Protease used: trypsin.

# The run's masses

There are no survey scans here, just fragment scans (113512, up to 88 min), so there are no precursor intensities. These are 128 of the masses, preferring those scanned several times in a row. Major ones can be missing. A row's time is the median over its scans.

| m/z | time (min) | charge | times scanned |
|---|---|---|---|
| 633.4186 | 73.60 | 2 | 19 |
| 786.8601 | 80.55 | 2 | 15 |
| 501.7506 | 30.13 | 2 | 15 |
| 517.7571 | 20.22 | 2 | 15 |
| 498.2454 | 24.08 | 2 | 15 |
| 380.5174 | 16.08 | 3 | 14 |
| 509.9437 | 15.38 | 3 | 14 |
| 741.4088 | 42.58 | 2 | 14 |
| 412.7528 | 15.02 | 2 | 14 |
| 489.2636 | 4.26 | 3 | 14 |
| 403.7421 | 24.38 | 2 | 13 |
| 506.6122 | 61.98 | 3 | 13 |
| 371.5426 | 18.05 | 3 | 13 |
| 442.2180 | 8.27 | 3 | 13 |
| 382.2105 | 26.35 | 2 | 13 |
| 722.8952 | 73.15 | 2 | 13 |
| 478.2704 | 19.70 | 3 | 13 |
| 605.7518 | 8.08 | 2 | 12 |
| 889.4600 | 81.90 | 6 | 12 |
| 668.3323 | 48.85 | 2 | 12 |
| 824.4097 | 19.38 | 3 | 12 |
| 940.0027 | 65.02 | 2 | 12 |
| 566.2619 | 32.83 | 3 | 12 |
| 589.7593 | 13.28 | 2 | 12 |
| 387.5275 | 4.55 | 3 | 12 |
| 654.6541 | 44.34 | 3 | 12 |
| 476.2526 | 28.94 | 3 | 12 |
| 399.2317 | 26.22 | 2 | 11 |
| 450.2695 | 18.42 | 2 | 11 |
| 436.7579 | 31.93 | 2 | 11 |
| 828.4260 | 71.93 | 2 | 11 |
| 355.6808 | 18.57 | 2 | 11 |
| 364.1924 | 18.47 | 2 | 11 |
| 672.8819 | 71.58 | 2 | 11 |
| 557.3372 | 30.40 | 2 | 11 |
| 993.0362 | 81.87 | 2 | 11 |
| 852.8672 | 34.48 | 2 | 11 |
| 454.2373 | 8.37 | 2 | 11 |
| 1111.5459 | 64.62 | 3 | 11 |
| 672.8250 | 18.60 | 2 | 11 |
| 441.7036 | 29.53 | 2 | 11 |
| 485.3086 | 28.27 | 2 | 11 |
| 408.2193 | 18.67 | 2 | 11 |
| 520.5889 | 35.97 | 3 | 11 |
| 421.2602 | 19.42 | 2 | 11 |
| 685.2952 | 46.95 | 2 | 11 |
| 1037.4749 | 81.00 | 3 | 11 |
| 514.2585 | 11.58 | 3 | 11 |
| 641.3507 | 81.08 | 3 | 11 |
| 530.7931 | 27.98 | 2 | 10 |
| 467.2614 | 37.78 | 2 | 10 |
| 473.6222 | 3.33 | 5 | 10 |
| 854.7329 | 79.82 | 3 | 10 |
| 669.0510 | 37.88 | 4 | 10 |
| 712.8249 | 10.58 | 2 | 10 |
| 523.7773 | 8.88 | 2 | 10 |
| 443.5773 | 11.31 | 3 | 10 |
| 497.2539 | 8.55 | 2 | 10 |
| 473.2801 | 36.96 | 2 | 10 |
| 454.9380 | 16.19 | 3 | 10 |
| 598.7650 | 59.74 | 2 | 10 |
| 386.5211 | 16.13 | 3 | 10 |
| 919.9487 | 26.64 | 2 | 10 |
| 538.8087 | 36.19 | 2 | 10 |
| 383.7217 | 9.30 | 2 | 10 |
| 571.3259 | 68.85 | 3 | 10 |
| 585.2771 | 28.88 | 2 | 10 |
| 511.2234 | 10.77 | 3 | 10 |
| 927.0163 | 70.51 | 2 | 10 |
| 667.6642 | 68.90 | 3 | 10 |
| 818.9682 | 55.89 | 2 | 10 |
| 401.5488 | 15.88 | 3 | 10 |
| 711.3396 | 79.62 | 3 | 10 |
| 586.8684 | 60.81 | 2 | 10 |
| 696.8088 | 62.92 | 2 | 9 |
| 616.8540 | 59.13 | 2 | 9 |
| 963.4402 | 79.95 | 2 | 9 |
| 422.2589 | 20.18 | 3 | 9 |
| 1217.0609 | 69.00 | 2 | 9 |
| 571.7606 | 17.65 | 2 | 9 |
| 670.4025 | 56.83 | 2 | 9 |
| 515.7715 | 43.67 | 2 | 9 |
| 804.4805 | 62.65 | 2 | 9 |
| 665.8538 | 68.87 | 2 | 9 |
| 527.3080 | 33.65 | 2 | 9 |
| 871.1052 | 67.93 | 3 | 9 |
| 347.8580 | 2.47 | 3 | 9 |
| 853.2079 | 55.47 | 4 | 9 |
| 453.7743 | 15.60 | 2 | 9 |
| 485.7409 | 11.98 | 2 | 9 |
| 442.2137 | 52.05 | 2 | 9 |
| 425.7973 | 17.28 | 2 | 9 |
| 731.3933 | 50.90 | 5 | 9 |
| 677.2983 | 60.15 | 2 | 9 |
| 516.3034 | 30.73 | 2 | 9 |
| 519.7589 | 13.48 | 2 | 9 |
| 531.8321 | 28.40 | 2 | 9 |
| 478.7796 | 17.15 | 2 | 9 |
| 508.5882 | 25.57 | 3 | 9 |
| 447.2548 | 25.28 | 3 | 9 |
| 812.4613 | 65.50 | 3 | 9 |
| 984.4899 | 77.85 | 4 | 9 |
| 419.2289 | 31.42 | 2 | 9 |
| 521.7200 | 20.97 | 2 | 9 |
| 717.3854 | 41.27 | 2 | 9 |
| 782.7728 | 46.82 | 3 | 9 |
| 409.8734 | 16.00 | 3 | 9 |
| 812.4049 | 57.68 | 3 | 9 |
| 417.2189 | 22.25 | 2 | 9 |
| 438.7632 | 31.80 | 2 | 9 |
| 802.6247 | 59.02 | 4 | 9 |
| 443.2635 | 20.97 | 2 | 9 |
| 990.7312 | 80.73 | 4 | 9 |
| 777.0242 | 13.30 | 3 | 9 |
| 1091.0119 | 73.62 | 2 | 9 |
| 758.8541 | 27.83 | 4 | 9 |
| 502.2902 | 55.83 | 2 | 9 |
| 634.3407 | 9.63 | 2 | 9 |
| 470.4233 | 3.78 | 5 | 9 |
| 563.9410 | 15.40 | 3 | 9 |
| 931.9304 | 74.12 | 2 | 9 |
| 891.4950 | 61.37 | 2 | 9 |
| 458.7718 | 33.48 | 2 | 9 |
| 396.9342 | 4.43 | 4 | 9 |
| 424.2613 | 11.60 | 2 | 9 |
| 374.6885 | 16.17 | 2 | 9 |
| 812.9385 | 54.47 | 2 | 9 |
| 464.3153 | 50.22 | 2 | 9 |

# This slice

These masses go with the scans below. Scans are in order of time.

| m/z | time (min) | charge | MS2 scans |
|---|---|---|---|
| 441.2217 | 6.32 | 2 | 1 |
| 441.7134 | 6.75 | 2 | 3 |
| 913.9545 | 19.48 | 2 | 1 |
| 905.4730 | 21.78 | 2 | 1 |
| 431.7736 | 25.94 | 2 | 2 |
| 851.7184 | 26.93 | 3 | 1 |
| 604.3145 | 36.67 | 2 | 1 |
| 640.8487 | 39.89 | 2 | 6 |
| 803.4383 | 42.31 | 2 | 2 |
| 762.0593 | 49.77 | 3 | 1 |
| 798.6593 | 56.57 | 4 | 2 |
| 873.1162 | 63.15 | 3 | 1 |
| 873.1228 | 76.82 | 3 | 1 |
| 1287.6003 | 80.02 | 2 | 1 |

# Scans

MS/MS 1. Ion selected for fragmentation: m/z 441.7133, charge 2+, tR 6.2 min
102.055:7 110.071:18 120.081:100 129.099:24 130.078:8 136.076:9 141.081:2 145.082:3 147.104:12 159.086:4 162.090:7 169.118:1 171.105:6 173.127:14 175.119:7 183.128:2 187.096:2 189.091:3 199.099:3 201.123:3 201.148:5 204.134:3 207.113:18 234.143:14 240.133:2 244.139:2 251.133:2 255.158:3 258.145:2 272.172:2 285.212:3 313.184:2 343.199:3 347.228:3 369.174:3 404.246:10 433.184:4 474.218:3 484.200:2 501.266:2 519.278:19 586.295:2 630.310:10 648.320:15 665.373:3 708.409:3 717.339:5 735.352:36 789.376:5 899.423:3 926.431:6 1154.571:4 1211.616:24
Marked peaks: y(2) = 234.143 | y(3) = 347.228 | y(4) = 404.246 | y(5) = 519.278 | y(6) = 648.320 | y(7) = 735.352 | y(5)-H2O = 501.266 | y(5)-H2O++ = 251.133 | y(6)-H2O = 630.310 | y(7)-H2O = 717.339 | a(2) = 207.113 | int(IS-CO) = 173.127 | int(IS) = 201.123 | int(GIS-H2O) = 240.133 | int(GIS) = 258.145 | imm E = 102.055 | imm F = 120.081
Putative peptide: FSEN[+0.9840]GISK (near certain, 99%)

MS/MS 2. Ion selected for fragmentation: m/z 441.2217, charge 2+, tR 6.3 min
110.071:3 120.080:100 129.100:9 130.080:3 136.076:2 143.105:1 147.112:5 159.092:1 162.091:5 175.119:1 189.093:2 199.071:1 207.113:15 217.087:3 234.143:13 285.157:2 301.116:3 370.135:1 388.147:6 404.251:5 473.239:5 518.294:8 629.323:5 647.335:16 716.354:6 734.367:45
Relative to scan 1, the neutral mass is about 0.98 Da lighter. The peaks in common include that scan's y(2) and y(4). Shifted by that mass: scan 1's y(5) to 518.294, y(6) to 647.335, y(7) to 734.367.
Marked peaks: y(1) = 147.112 | y(2) = 234.143 | y(4) = 404.251 | y(5) = 518.294 | y(6) = 647.335 | y(7) = 734.367 | y(6)-H2O = 629.323 | y(7)-H2O = 716.354 | a(2) = 207.113 | int(NGI) = 285.157 | int(ENG) = 301.116 | int(SENG) = 388.147 | imm F = 120.080
Putative peptide: FSENGISK (near certain, 98%)

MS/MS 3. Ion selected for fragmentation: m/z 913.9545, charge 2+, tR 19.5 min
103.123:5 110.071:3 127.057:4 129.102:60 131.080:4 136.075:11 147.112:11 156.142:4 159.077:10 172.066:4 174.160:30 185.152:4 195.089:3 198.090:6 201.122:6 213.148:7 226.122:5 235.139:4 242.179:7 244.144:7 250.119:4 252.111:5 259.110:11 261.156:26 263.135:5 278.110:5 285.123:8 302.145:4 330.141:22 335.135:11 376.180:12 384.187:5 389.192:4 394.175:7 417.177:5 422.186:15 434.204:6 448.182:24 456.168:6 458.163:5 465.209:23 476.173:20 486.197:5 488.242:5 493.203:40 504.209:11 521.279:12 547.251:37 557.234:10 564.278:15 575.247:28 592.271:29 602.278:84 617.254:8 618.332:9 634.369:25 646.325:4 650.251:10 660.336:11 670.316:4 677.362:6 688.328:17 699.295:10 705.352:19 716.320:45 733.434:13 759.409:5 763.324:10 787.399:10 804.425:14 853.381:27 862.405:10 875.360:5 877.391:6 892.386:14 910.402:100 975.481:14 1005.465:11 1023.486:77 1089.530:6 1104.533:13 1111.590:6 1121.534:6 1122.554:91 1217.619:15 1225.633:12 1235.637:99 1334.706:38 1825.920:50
Marked peaks: y(1) = 147.112 | y(2) = 261.156 | y(3) = 376.180 | y(5) = 602.278 | y(6) = 716.320 | y(7) = 853.381 | y(8) = 910.402 | y(9) = 1023.486 | y(10) = 1122.554 | y(11) = 1235.637 | y(12) = 1334.706 | b(2) = 159.077 | b(4) = 330.141 | b(5) = 493.203 | b(6) = 592.271 | b(7) = 705.352 | b(8) = 804.425 | b(11) = 1111.590 | b(12) = 1225.633 | y(1)-H2O = 129.102 | y(6)-NH3 = 699.295 | y(8)-H2O = 892.386 | y(10)-H2O = 1104.533 | y(11)-H2O = 1217.619 | b(3)-H2O = 198.090 | b(5)-NH3 = 476.173 | b(6)-NH3 = 575.247 | b(7)-NH3 = 688.328 | b(8)-NH3 = 787.399 | a(2) = 131.080 | a(4) = 302.145 | a(5) = 465.209 | a(6) = 564.278 | a(7) = 677.362 | int(GH) = 195.089 | int(HN) = 252.111 | int(GNY) = 335.135 | int(GNYV) = 434.204 | imm H = 110.071 | imm Y = 136.075
Putative peptide: ASGNYVIVIGHNPEDNK (near certain, 99%)

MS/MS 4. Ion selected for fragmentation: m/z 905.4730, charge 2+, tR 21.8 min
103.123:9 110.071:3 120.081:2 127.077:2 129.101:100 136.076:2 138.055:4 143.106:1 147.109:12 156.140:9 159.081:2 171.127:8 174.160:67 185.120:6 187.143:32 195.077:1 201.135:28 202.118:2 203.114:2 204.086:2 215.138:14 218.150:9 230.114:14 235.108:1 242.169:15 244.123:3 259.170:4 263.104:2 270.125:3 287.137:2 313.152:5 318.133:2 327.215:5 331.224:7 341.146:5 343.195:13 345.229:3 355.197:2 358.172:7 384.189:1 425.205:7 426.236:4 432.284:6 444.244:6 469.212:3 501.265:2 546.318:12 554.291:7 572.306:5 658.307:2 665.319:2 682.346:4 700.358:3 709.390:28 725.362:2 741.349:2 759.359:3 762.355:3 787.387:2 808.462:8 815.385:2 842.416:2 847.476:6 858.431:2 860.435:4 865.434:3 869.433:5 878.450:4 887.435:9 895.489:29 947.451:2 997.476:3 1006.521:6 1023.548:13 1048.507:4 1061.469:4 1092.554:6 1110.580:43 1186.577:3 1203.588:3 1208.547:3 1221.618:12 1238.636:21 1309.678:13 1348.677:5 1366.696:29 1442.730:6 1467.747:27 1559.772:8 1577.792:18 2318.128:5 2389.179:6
Marked peaks: y(2) = 218.150 | y(4) = 432.284 | y(5) = 546.318 | y(6) = 709.390 | y(7) = 808.462 | y(8) = 895.489 | y(9) = 1023.548 | y(10) = 1110.580 | y(11) = 1238.636 | y(12) = 1309.678 | y(13) = 1366.696 | y(14) = 1467.747 | b(2) = 215.138 | b(3) = 343.195 | b(4) = 444.244 | b(5) = 501.265 | b(6) = 572.306 | b(7) = 700.358 | b(8) = 787.387 | y(1)-H2O = 129.101 | y(8)-NH3 = 878.450 | y(9)-NH3 = 1006.521 | y(10)-H2O = 1092.554 | y(11)-NH3 = 1221.618 | y(13)-H2O = 1348.677 | y(14)-H2O++ = 725.362 | y(15)-H2O = 1577.792 | b(4)-H2O = 426.236 | b(6)-H2O = 554.291 | b(7)-H2O = 682.346 | a(2) = 187.143 | int(QT-CO) = 202.118 | int(QT) = 230.114 | int(QTG) = 287.137 | int(QTGA) = 358.172 | imm Y = 136.076
Putative peptide: TLQTGAQSQSVYNTLAK (near certain, 99%)

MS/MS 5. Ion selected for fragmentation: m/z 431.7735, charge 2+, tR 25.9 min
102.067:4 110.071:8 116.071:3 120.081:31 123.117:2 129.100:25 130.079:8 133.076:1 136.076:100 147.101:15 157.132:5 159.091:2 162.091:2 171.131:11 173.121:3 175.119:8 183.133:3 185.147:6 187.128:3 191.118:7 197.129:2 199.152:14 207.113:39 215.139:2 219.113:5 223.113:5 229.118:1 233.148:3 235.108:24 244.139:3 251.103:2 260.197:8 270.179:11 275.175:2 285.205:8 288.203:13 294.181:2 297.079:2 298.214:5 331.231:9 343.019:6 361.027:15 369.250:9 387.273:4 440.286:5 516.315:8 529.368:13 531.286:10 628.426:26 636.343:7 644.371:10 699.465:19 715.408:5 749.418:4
Marked peaks: y(2) = 260.197 | y(3) = 331.231 | y(5) = 529.368 | y(6) = 628.426 | y(7) = 699.465 | b(2) = 235.108 | y(1)-H2O = 129.100 | a(2) = 207.113 | int(AVV) = 270.179 | int(AVVV) = 369.250 | imm Y = 136.076
Putative peptide: YAVVVALK (very likely, 95%)

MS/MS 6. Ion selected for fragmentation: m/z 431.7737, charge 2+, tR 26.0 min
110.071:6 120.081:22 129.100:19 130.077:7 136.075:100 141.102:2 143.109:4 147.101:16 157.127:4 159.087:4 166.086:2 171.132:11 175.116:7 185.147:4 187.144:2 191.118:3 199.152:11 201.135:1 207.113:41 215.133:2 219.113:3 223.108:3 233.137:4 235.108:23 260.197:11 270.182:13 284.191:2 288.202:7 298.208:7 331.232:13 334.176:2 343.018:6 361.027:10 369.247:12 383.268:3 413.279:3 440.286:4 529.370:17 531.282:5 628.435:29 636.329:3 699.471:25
The same precursor as scan 5 and at about the same time. The peaks in common include scan 5's b(2), y(2), y(3), y(5), y(6) and y(7).
Marked peaks: y(2) = 260.197 | y(3) = 331.232 | y(5) = 529.370 | y(6) = 628.435 | y(7) = 699.471 | b(2) = 235.108 | b(3) = 334.176 | y(4)-NH3 = 413.279 | a(2) = 207.113 | int(AVV) = 270.182 | int(AVVV) = 369.247 | int(VVAL) = 383.268 | imm Y = 136.075
Putative peptide: YAVVVALK (likely, 70%)

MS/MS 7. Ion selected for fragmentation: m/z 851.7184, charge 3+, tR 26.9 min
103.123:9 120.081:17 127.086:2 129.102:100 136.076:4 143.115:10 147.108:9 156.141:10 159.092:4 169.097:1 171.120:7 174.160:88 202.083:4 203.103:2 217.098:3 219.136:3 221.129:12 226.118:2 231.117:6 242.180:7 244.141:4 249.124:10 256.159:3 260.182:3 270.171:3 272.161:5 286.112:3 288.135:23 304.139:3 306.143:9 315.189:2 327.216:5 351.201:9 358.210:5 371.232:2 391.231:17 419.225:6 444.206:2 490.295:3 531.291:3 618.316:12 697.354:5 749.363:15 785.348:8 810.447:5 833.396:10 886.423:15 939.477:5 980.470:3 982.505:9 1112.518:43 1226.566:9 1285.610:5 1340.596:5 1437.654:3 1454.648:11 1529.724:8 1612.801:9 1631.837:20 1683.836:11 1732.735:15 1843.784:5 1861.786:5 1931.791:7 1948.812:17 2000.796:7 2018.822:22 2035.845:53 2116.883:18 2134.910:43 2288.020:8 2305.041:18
Marked peaks: y(4) = 531.291 | y(5) = 618.316 | y(6) = 749.363 | y(7) = 886.423 | y(9) = 1112.518 | y(10) = 1226.566 | y(11) = 1340.596 | y(12) = 1454.648 | y(13)++ = 785.348 | y(14) = 1732.735 | y(15) = 1861.786 | y(16) = 1948.812 | y(17) = 2035.845 | y(18) = 2134.910 | y(20) = 2305.041 | b(2) = 249.124 | b(3) = 306.143 | b(4) = 419.225 | y(15)-H2O = 1843.784 | y(16)-NH3 = 1931.791 | y(17)-NH3 = 2018.822 | y(18)-H2O = 2116.883 | y(20)-NH3 = 2288.020 | b(2)-H2O = 231.117 | b(3)-H2O = 288.135 | a(2) = 221.129 | int(SN) = 202.083 | int(TGI) = 272.161 | int(TGIV) = 371.232 | int(SNLE) = 444.206 | imm F = 120.081 | imm Y = 136.076
Putative peptide: FTGIVSSEYDNNNPEHMSNLER (near certain, 99%)

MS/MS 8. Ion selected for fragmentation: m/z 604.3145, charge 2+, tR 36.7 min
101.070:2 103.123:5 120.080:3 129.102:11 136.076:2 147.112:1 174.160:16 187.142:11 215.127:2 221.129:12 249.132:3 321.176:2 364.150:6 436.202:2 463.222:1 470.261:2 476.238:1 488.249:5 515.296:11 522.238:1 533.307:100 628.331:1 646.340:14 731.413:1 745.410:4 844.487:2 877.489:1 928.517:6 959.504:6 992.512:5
Marked peaks: y(1) = 147.112 | y(3) = 321.176 | y(4) = 436.202 | y(6) = 646.340 | y(7) = 745.410 | y(8) = 844.487 | y(9) = 959.504 | b(3) = 364.150 | b(4) = 463.222 | y(1)-H2O = 129.102 | y(6)-H2O = 628.331 | a(2) = 221.129 | imm F = 120.080
Putative peptide: TFDVVPLDSSK (near certain, 99%)

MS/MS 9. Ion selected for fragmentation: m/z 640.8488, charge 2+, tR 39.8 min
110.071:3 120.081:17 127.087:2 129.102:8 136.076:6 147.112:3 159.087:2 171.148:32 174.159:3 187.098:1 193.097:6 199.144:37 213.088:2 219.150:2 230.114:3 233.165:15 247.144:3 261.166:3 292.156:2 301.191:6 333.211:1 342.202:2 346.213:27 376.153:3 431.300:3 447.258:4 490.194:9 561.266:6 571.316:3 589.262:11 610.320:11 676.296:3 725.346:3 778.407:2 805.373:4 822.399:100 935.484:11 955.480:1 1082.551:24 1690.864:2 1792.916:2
Marked peaks: y(1) = 147.112 | y(3) = 333.211 | y(4) = 447.258 | y(5) = 610.320 | y(6) = 725.346 | y(7) = 822.399 | y(8) = 935.484 | y(9) = 1082.551 | b(2) = 199.144 | b(3) = 346.213 | y(1)-H2O = 129.102 | y(7)-NH3 = 805.373 | a(2) = 171.148 | int(PD) = 213.088 | int(VF-CO) = 219.150 | int(VF) = 247.144 | int(PDY) = 376.153 | int(PDYN) = 490.194 | int(PDYNV) = 589.262 | int(PDYNVS) = 676.296 | imm F = 120.081 | imm Y = 136.076
Putative peptide: VVFIPDYNVSK (near certain, 99%)

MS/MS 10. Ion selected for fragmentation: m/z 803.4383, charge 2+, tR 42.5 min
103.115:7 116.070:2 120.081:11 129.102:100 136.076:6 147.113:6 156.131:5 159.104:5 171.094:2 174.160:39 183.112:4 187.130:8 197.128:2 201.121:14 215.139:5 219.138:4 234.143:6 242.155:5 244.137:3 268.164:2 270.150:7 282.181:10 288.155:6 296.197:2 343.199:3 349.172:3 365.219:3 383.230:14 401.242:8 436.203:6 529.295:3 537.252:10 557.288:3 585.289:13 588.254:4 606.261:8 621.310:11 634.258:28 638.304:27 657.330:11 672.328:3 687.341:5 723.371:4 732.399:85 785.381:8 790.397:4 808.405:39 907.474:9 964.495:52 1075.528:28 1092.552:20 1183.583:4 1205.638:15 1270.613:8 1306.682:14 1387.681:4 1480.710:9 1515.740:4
Marked peaks: y(1) = 147.113 | y(2) = 234.143 | y(3) = 349.172 | y(4) = 436.203 | y(5) = 537.252 | y(6) = 638.304 | y(8) = 808.405 | y(9) = 907.474 | y(10) = 964.495 | y(11) = 1092.552 | y(12) = 1205.638 | y(13) = 1306.682 | b(2) = 201.121 | b(4) = 401.242 | y(1)-H2O = 129.102 | y(8)-H2O = 790.397 | y(11)-NH3 = 1075.528 | b(2)-H2O = 183.112 | b(3)-H2O = 282.181 | b(4)-H2O = 383.230 | int(SVT) = 288.155 | int(TLQ) = 343.199
Putative peptide: LSVTLQGVGITTSDSK (near certain, 99%)

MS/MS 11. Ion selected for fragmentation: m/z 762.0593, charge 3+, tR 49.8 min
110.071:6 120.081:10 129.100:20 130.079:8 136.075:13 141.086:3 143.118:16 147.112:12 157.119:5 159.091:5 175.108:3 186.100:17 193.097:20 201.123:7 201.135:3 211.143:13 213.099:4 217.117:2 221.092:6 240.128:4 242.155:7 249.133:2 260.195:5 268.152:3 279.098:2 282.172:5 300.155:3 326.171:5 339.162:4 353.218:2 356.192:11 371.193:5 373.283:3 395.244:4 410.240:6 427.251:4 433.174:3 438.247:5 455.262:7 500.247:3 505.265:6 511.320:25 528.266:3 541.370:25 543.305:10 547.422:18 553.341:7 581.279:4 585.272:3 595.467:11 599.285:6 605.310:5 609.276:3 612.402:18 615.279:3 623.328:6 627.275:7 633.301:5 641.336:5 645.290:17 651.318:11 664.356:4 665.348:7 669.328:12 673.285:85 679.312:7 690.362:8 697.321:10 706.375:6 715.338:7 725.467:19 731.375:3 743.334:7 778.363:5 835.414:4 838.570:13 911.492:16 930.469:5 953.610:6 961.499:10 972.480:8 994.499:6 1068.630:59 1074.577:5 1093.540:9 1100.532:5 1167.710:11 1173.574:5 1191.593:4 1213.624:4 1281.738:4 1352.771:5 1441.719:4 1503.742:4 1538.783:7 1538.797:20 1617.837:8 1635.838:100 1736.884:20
Marked peaks: y(1) = 147.112 | y(5) = 543.305 | y(6) = 706.375 | y(7) = 835.414 | y(8) = 972.480 | y(9) = 1100.532 | y(10) = 1213.624 | y(12) = 1441.719 | y(13) = 1538.783 | y(14) = 1635.838 | y(15) = 1736.884 | b(2) = 221.092 | b(4) = 433.174 | y(14)-H2O = 1617.837 | a(2) = 193.097 | int(IGE) = 300.155 | int(DPL) = 326.171 | imm H = 110.071 | imm Y = 136.075
Putative peptide: GYDPLTPPDLLQHEYPIGEK isolated at M+2 (very likely, 90%)

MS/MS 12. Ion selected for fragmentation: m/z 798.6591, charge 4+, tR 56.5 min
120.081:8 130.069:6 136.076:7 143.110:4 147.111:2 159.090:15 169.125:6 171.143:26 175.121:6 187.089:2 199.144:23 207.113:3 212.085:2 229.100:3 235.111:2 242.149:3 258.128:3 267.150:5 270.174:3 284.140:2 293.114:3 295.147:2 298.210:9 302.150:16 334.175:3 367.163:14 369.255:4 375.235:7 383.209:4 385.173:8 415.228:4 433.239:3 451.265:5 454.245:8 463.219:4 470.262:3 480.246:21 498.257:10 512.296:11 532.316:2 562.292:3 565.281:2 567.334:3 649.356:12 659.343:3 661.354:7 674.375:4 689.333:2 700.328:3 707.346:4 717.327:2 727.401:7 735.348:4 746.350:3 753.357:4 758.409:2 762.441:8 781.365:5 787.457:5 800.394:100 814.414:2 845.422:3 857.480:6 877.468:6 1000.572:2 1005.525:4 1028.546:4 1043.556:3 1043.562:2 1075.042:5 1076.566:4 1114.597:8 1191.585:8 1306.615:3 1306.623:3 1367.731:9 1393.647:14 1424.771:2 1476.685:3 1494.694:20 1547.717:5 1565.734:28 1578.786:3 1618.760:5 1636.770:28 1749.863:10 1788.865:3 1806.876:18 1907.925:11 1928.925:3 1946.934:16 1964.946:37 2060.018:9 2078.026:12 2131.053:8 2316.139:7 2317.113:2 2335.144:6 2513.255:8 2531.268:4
Marked peaks: y(1) = 175.121 | y(3) = 375.235 | y(4) = 512.296 | y(5) = 649.356 | y(6) = 762.441 | y(7) = 877.468 | y(8) = 1005.525 | y(9) = 1076.566 | y(10) = 1191.585 | y(11) = 1306.615 | y(12) = 1393.647 | y(13) = 1494.694 | y(14) = 1565.734 | y(15) = 1636.770 | y(16) = 1749.863 | y(17) = 1806.876 | y(18) = 1907.925 | y(19) = 1964.946 | y(20) = 2078.026 | y(21)++ = 1075.042 | y(22) = 2335.144 | y(24) = 2531.268 | b(2) = 199.144 | b(3) = 298.210 | b(4) = 369.255 | b(5) = 532.316 | b(6) = 661.354 | b(7) = 758.409 | b(8) = 857.480 | b(9) = 1043.556 | b(10) = 1114.597 | y(13)-H2O = 1476.685 | y(14)-H2O = 1547.717 | y(15)-H2O = 1618.760 | y(17)-H2O = 1788.865 | y(19)-H2O = 1946.934 | y(20)-H2O = 2060.018 | y(21)-H2O = 2131.053 | y(22)-H2O = 2317.113 | y(24)-H2O = 2513.255 | b(13)-H2O = 1367.731 | b(14)-H2O = 1424.771 | int(AIG) = 242.149 | int(YE) = 293.114 | int(VAY) = 334.175 | int(PVW) = 383.209 | int(PVWA) = 454.245 | int(VAYE) = 463.219 | int(PVWAI) = 567.334 | imm Y = 136.076 | imm W = 159.090
Putative peptide: VVVAYEPVWAIGTGLAATSDDAQDIHHSIR (near certain, 99%)

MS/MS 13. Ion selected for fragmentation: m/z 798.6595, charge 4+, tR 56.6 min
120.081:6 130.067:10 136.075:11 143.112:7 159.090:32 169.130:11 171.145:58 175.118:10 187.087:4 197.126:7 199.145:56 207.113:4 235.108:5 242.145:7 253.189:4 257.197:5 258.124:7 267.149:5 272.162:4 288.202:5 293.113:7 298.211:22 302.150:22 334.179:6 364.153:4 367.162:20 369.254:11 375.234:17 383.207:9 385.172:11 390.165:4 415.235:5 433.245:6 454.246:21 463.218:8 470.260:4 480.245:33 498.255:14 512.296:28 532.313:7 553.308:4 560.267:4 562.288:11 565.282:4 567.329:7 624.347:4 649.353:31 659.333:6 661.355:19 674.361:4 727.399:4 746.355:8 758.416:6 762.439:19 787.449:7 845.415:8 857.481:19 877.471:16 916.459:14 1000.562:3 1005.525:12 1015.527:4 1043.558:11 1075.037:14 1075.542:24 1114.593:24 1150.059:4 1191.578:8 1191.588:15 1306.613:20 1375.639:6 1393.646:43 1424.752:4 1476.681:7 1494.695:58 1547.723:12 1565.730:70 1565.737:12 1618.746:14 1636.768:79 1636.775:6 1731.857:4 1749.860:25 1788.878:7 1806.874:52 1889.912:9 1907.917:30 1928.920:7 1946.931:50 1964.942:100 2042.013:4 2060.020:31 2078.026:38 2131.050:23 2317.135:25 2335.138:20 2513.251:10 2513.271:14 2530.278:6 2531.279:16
Same precursor as scan 12 and at about the same time. Recurring here: scan 12's y(16), y(17), y(18), y(19), y(20), y(21)++, y(22) and y(24).
Marked peaks: y(1) = 175.118 | y(2) = 288.202 | y(3) = 375.234 | y(4) = 512.296 | y(5) = 649.353 | y(6) = 762.439 | y(7) = 877.471 | y(8) = 1005.525 | y(10) = 1191.588 | y(11) = 1306.613 | y(12) = 1393.646 | y(13) = 1494.695 | y(14) = 1565.730 | y(15) = 1636.768 | y(16) = 1749.860 | y(17) = 1806.874 | y(18) = 1907.917 | y(19) = 1964.942 | y(20) = 2078.026 | y(21)++ = 1075.037 | y(22) = 2335.138 | y(24) = 2531.279 | b(2) = 199.145 | b(3) = 298.211 | b(4) = 369.254 | b(5) = 532.313 | b(6) = 661.355 | b(7) = 758.416 | b(8) = 857.481 | b(9) = 1043.558 | b(10) = 1114.593 | y(12)-H2O = 1375.639 | y(13)-H2O = 1476.681 | y(14)-H2O = 1547.723 | y(15)-H2O = 1618.746 | y(16)-H2O = 1731.857 | y(17)-H2O = 1788.878 | y(18)-H2O = 1889.912 | y(19)-H2O = 1946.931 | y(20)-H2O = 2060.020 | y(21)-H2O = 2131.050 | y(22)-H2O = 2317.135 | y(24)-H2O = 2513.251 | b(14)-H2O = 1424.752 | int(AY-CO) = 207.113 | int(AY) = 235.108 | int(WA) = 258.124 | int(IGT) = 272.162 | int(YE) = 293.113 | int(VAY) = 334.179 | int(AYE) = 364.153 | int(PVW) = 383.207 | int(YEP) = 390.165 | int(VVAY) = 433.245 | int(PVWA) = 454.246 | int(VAYE) = 463.218 | int(PVWAI) = 567.329 | int(PVWAIG) = 624.347 | imm Y = 136.075 | imm W = 159.090 | y(21)++ isotope = 1075.542
Putative peptide: VVVAYEPVWAIGTGLAATSDDAQDIHHSIR (near certain, 99%)

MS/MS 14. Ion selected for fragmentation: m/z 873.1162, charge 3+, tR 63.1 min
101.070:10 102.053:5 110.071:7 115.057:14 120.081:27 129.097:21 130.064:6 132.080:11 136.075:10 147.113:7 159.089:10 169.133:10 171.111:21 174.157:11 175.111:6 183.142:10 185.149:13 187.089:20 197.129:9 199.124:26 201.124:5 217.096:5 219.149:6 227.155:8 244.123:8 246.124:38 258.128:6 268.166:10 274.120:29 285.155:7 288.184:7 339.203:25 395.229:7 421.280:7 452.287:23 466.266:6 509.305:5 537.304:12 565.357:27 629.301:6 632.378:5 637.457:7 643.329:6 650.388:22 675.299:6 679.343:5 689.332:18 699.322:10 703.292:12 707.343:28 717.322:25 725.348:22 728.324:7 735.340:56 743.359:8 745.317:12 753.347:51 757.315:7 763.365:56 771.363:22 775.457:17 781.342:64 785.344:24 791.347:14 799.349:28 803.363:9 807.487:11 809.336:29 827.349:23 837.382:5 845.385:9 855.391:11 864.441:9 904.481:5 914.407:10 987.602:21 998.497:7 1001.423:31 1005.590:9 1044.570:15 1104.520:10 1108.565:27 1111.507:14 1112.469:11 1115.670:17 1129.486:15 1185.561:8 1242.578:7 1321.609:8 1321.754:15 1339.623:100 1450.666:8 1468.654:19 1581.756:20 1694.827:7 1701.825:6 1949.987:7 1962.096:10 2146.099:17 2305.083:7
Marked peaks: y(1) = 147.113 | y(7) = 728.324 | y(8) = 785.344 | y(9) = 914.407 | y(10) = 1001.423 | y(11) = 1129.486 | y(12) = 1242.578 | y(13) = 1339.623 | y(14) = 1468.654 | y(15) = 1581.756 | y(16) = 1694.827 | y(17)++ = 904.481 | y(19) = 1949.987 | y(21) = 2146.099 | b(2) = 274.120 | y(11)-NH3 = 1112.469 | y(13)-H2O = 1321.609 | y(14)-H2O = 1450.666 | a(2) = 246.124 | int(PVA) = 268.166 | int(PIQ) = 339.203 | int(PTPV) = 395.229 | int(PVAAL) = 452.287 | int(PTPVA) = 466.266 | int(PTPVAA) = 537.304 | imm Q = 101.070 | imm H = 110.071 | imm W = 159.089
Putative peptide: SWPTPVAALIIEPIQSEGGDNHASK (near certain, 99%)

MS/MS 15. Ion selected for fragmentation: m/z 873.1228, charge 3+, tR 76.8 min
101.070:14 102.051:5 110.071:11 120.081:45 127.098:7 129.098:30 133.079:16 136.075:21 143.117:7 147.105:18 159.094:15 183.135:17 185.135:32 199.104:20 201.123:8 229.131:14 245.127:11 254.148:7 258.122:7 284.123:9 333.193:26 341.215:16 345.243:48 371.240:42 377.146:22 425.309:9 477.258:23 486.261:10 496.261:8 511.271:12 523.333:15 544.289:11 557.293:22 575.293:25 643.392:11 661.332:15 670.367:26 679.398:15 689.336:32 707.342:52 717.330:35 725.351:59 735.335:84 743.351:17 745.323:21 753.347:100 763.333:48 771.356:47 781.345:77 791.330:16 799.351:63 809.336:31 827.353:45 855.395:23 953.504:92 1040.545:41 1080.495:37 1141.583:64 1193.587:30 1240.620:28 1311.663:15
Marked peaks: y(3) = 371.240 | y(4) = 486.261 | y(5) = 557.293 | y(9) = 953.504 | y(9)++ = 477.258 | y(10) = 1040.545 | y(11) = 1141.583 | b(3) = 341.215 | b(10) = 1080.495 | b(11) = 1193.587 | int(PEG) = 284.123 | imm Q = 101.070 | imm F = 120.081
Putative peptide: LVQFFSEGGDILAVTSPEGLADPVR (very likely, 90%)

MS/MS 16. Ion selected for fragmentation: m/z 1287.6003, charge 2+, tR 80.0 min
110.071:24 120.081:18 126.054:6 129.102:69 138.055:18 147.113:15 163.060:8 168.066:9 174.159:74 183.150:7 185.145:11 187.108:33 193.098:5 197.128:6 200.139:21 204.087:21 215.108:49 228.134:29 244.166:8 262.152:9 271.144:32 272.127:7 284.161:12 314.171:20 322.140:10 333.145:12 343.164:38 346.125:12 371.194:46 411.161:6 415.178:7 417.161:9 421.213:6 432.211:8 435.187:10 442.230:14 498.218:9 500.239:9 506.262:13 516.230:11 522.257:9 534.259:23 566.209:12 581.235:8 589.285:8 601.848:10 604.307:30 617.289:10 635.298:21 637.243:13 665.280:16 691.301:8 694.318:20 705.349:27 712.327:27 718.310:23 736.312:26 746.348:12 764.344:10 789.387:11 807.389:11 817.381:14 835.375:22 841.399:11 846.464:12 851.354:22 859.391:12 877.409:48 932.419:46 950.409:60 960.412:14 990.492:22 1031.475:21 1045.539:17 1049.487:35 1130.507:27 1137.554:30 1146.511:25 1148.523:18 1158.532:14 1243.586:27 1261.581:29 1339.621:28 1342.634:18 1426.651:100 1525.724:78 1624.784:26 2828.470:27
Marked peaks: y(5) = 604.307 | y(6) = 705.349 | y(8) = 877.409 | y(9) = 990.492 | y(10) = 1137.554 | y(12) = 1339.621 | y(13) = 1426.651 | y(14) = 1525.724 | y(15) = 1624.784 | b(3) = 314.171 | b(4) = 371.194 | b(5) = 534.259 | b(6) = 635.298 | b(7) = 764.344 | b(9) = 950.409 | b(10) = 1049.487 | b(22)++ = 1148.523 | y(8)-H2O = 859.391 | b(6)-H2O = 617.289 | b(7)-H2O = 746.348 | b(10)-H2O = 1031.475 | a(2) = 187.108 | a(5) = 506.262 | int(GYT) = 322.140 | int(TED) = 346.125 | int(GDTH) = 411.161 | int(TEDA) = 417.161 | imm H = 110.071 | imm F = 120.081
Putative peptide: DVVGYTEDAVVSSDFLGDTHSTIF (near certain, 98%)

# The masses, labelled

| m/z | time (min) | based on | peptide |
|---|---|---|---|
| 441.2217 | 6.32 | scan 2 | FSENGISK |
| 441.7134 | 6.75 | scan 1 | FSEN[+0.9840]GISK |
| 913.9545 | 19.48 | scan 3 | ASGNYVIVIGHNPEDNK |
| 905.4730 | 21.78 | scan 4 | TLQTGAQSQSVYNTLAK |
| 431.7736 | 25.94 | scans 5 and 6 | YAVVVALK |
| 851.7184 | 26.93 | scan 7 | FTGIVSSEYDNNNPEHMSNLER |
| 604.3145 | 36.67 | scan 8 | TFDVVPLDSSK |
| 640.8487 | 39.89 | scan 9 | VVFIPDYNVSK |
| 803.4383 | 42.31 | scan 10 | LSVTLQGVGITTSDSK |
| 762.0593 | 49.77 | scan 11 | GYDPLTPPDLLQHEYPIGEK isolated at M+2 |
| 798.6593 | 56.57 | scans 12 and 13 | VVVAYEPVWAIGTGLAATSDDAQDIHHSIR |
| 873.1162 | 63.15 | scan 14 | SWPTPVAALIIEPIQSEGGDNHASK |
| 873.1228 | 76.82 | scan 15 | LVQFFSEGGDILAVTSPEGLADPVR |
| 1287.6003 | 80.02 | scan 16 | DVVGYTEDAVVSSDFLGDTHSTIF |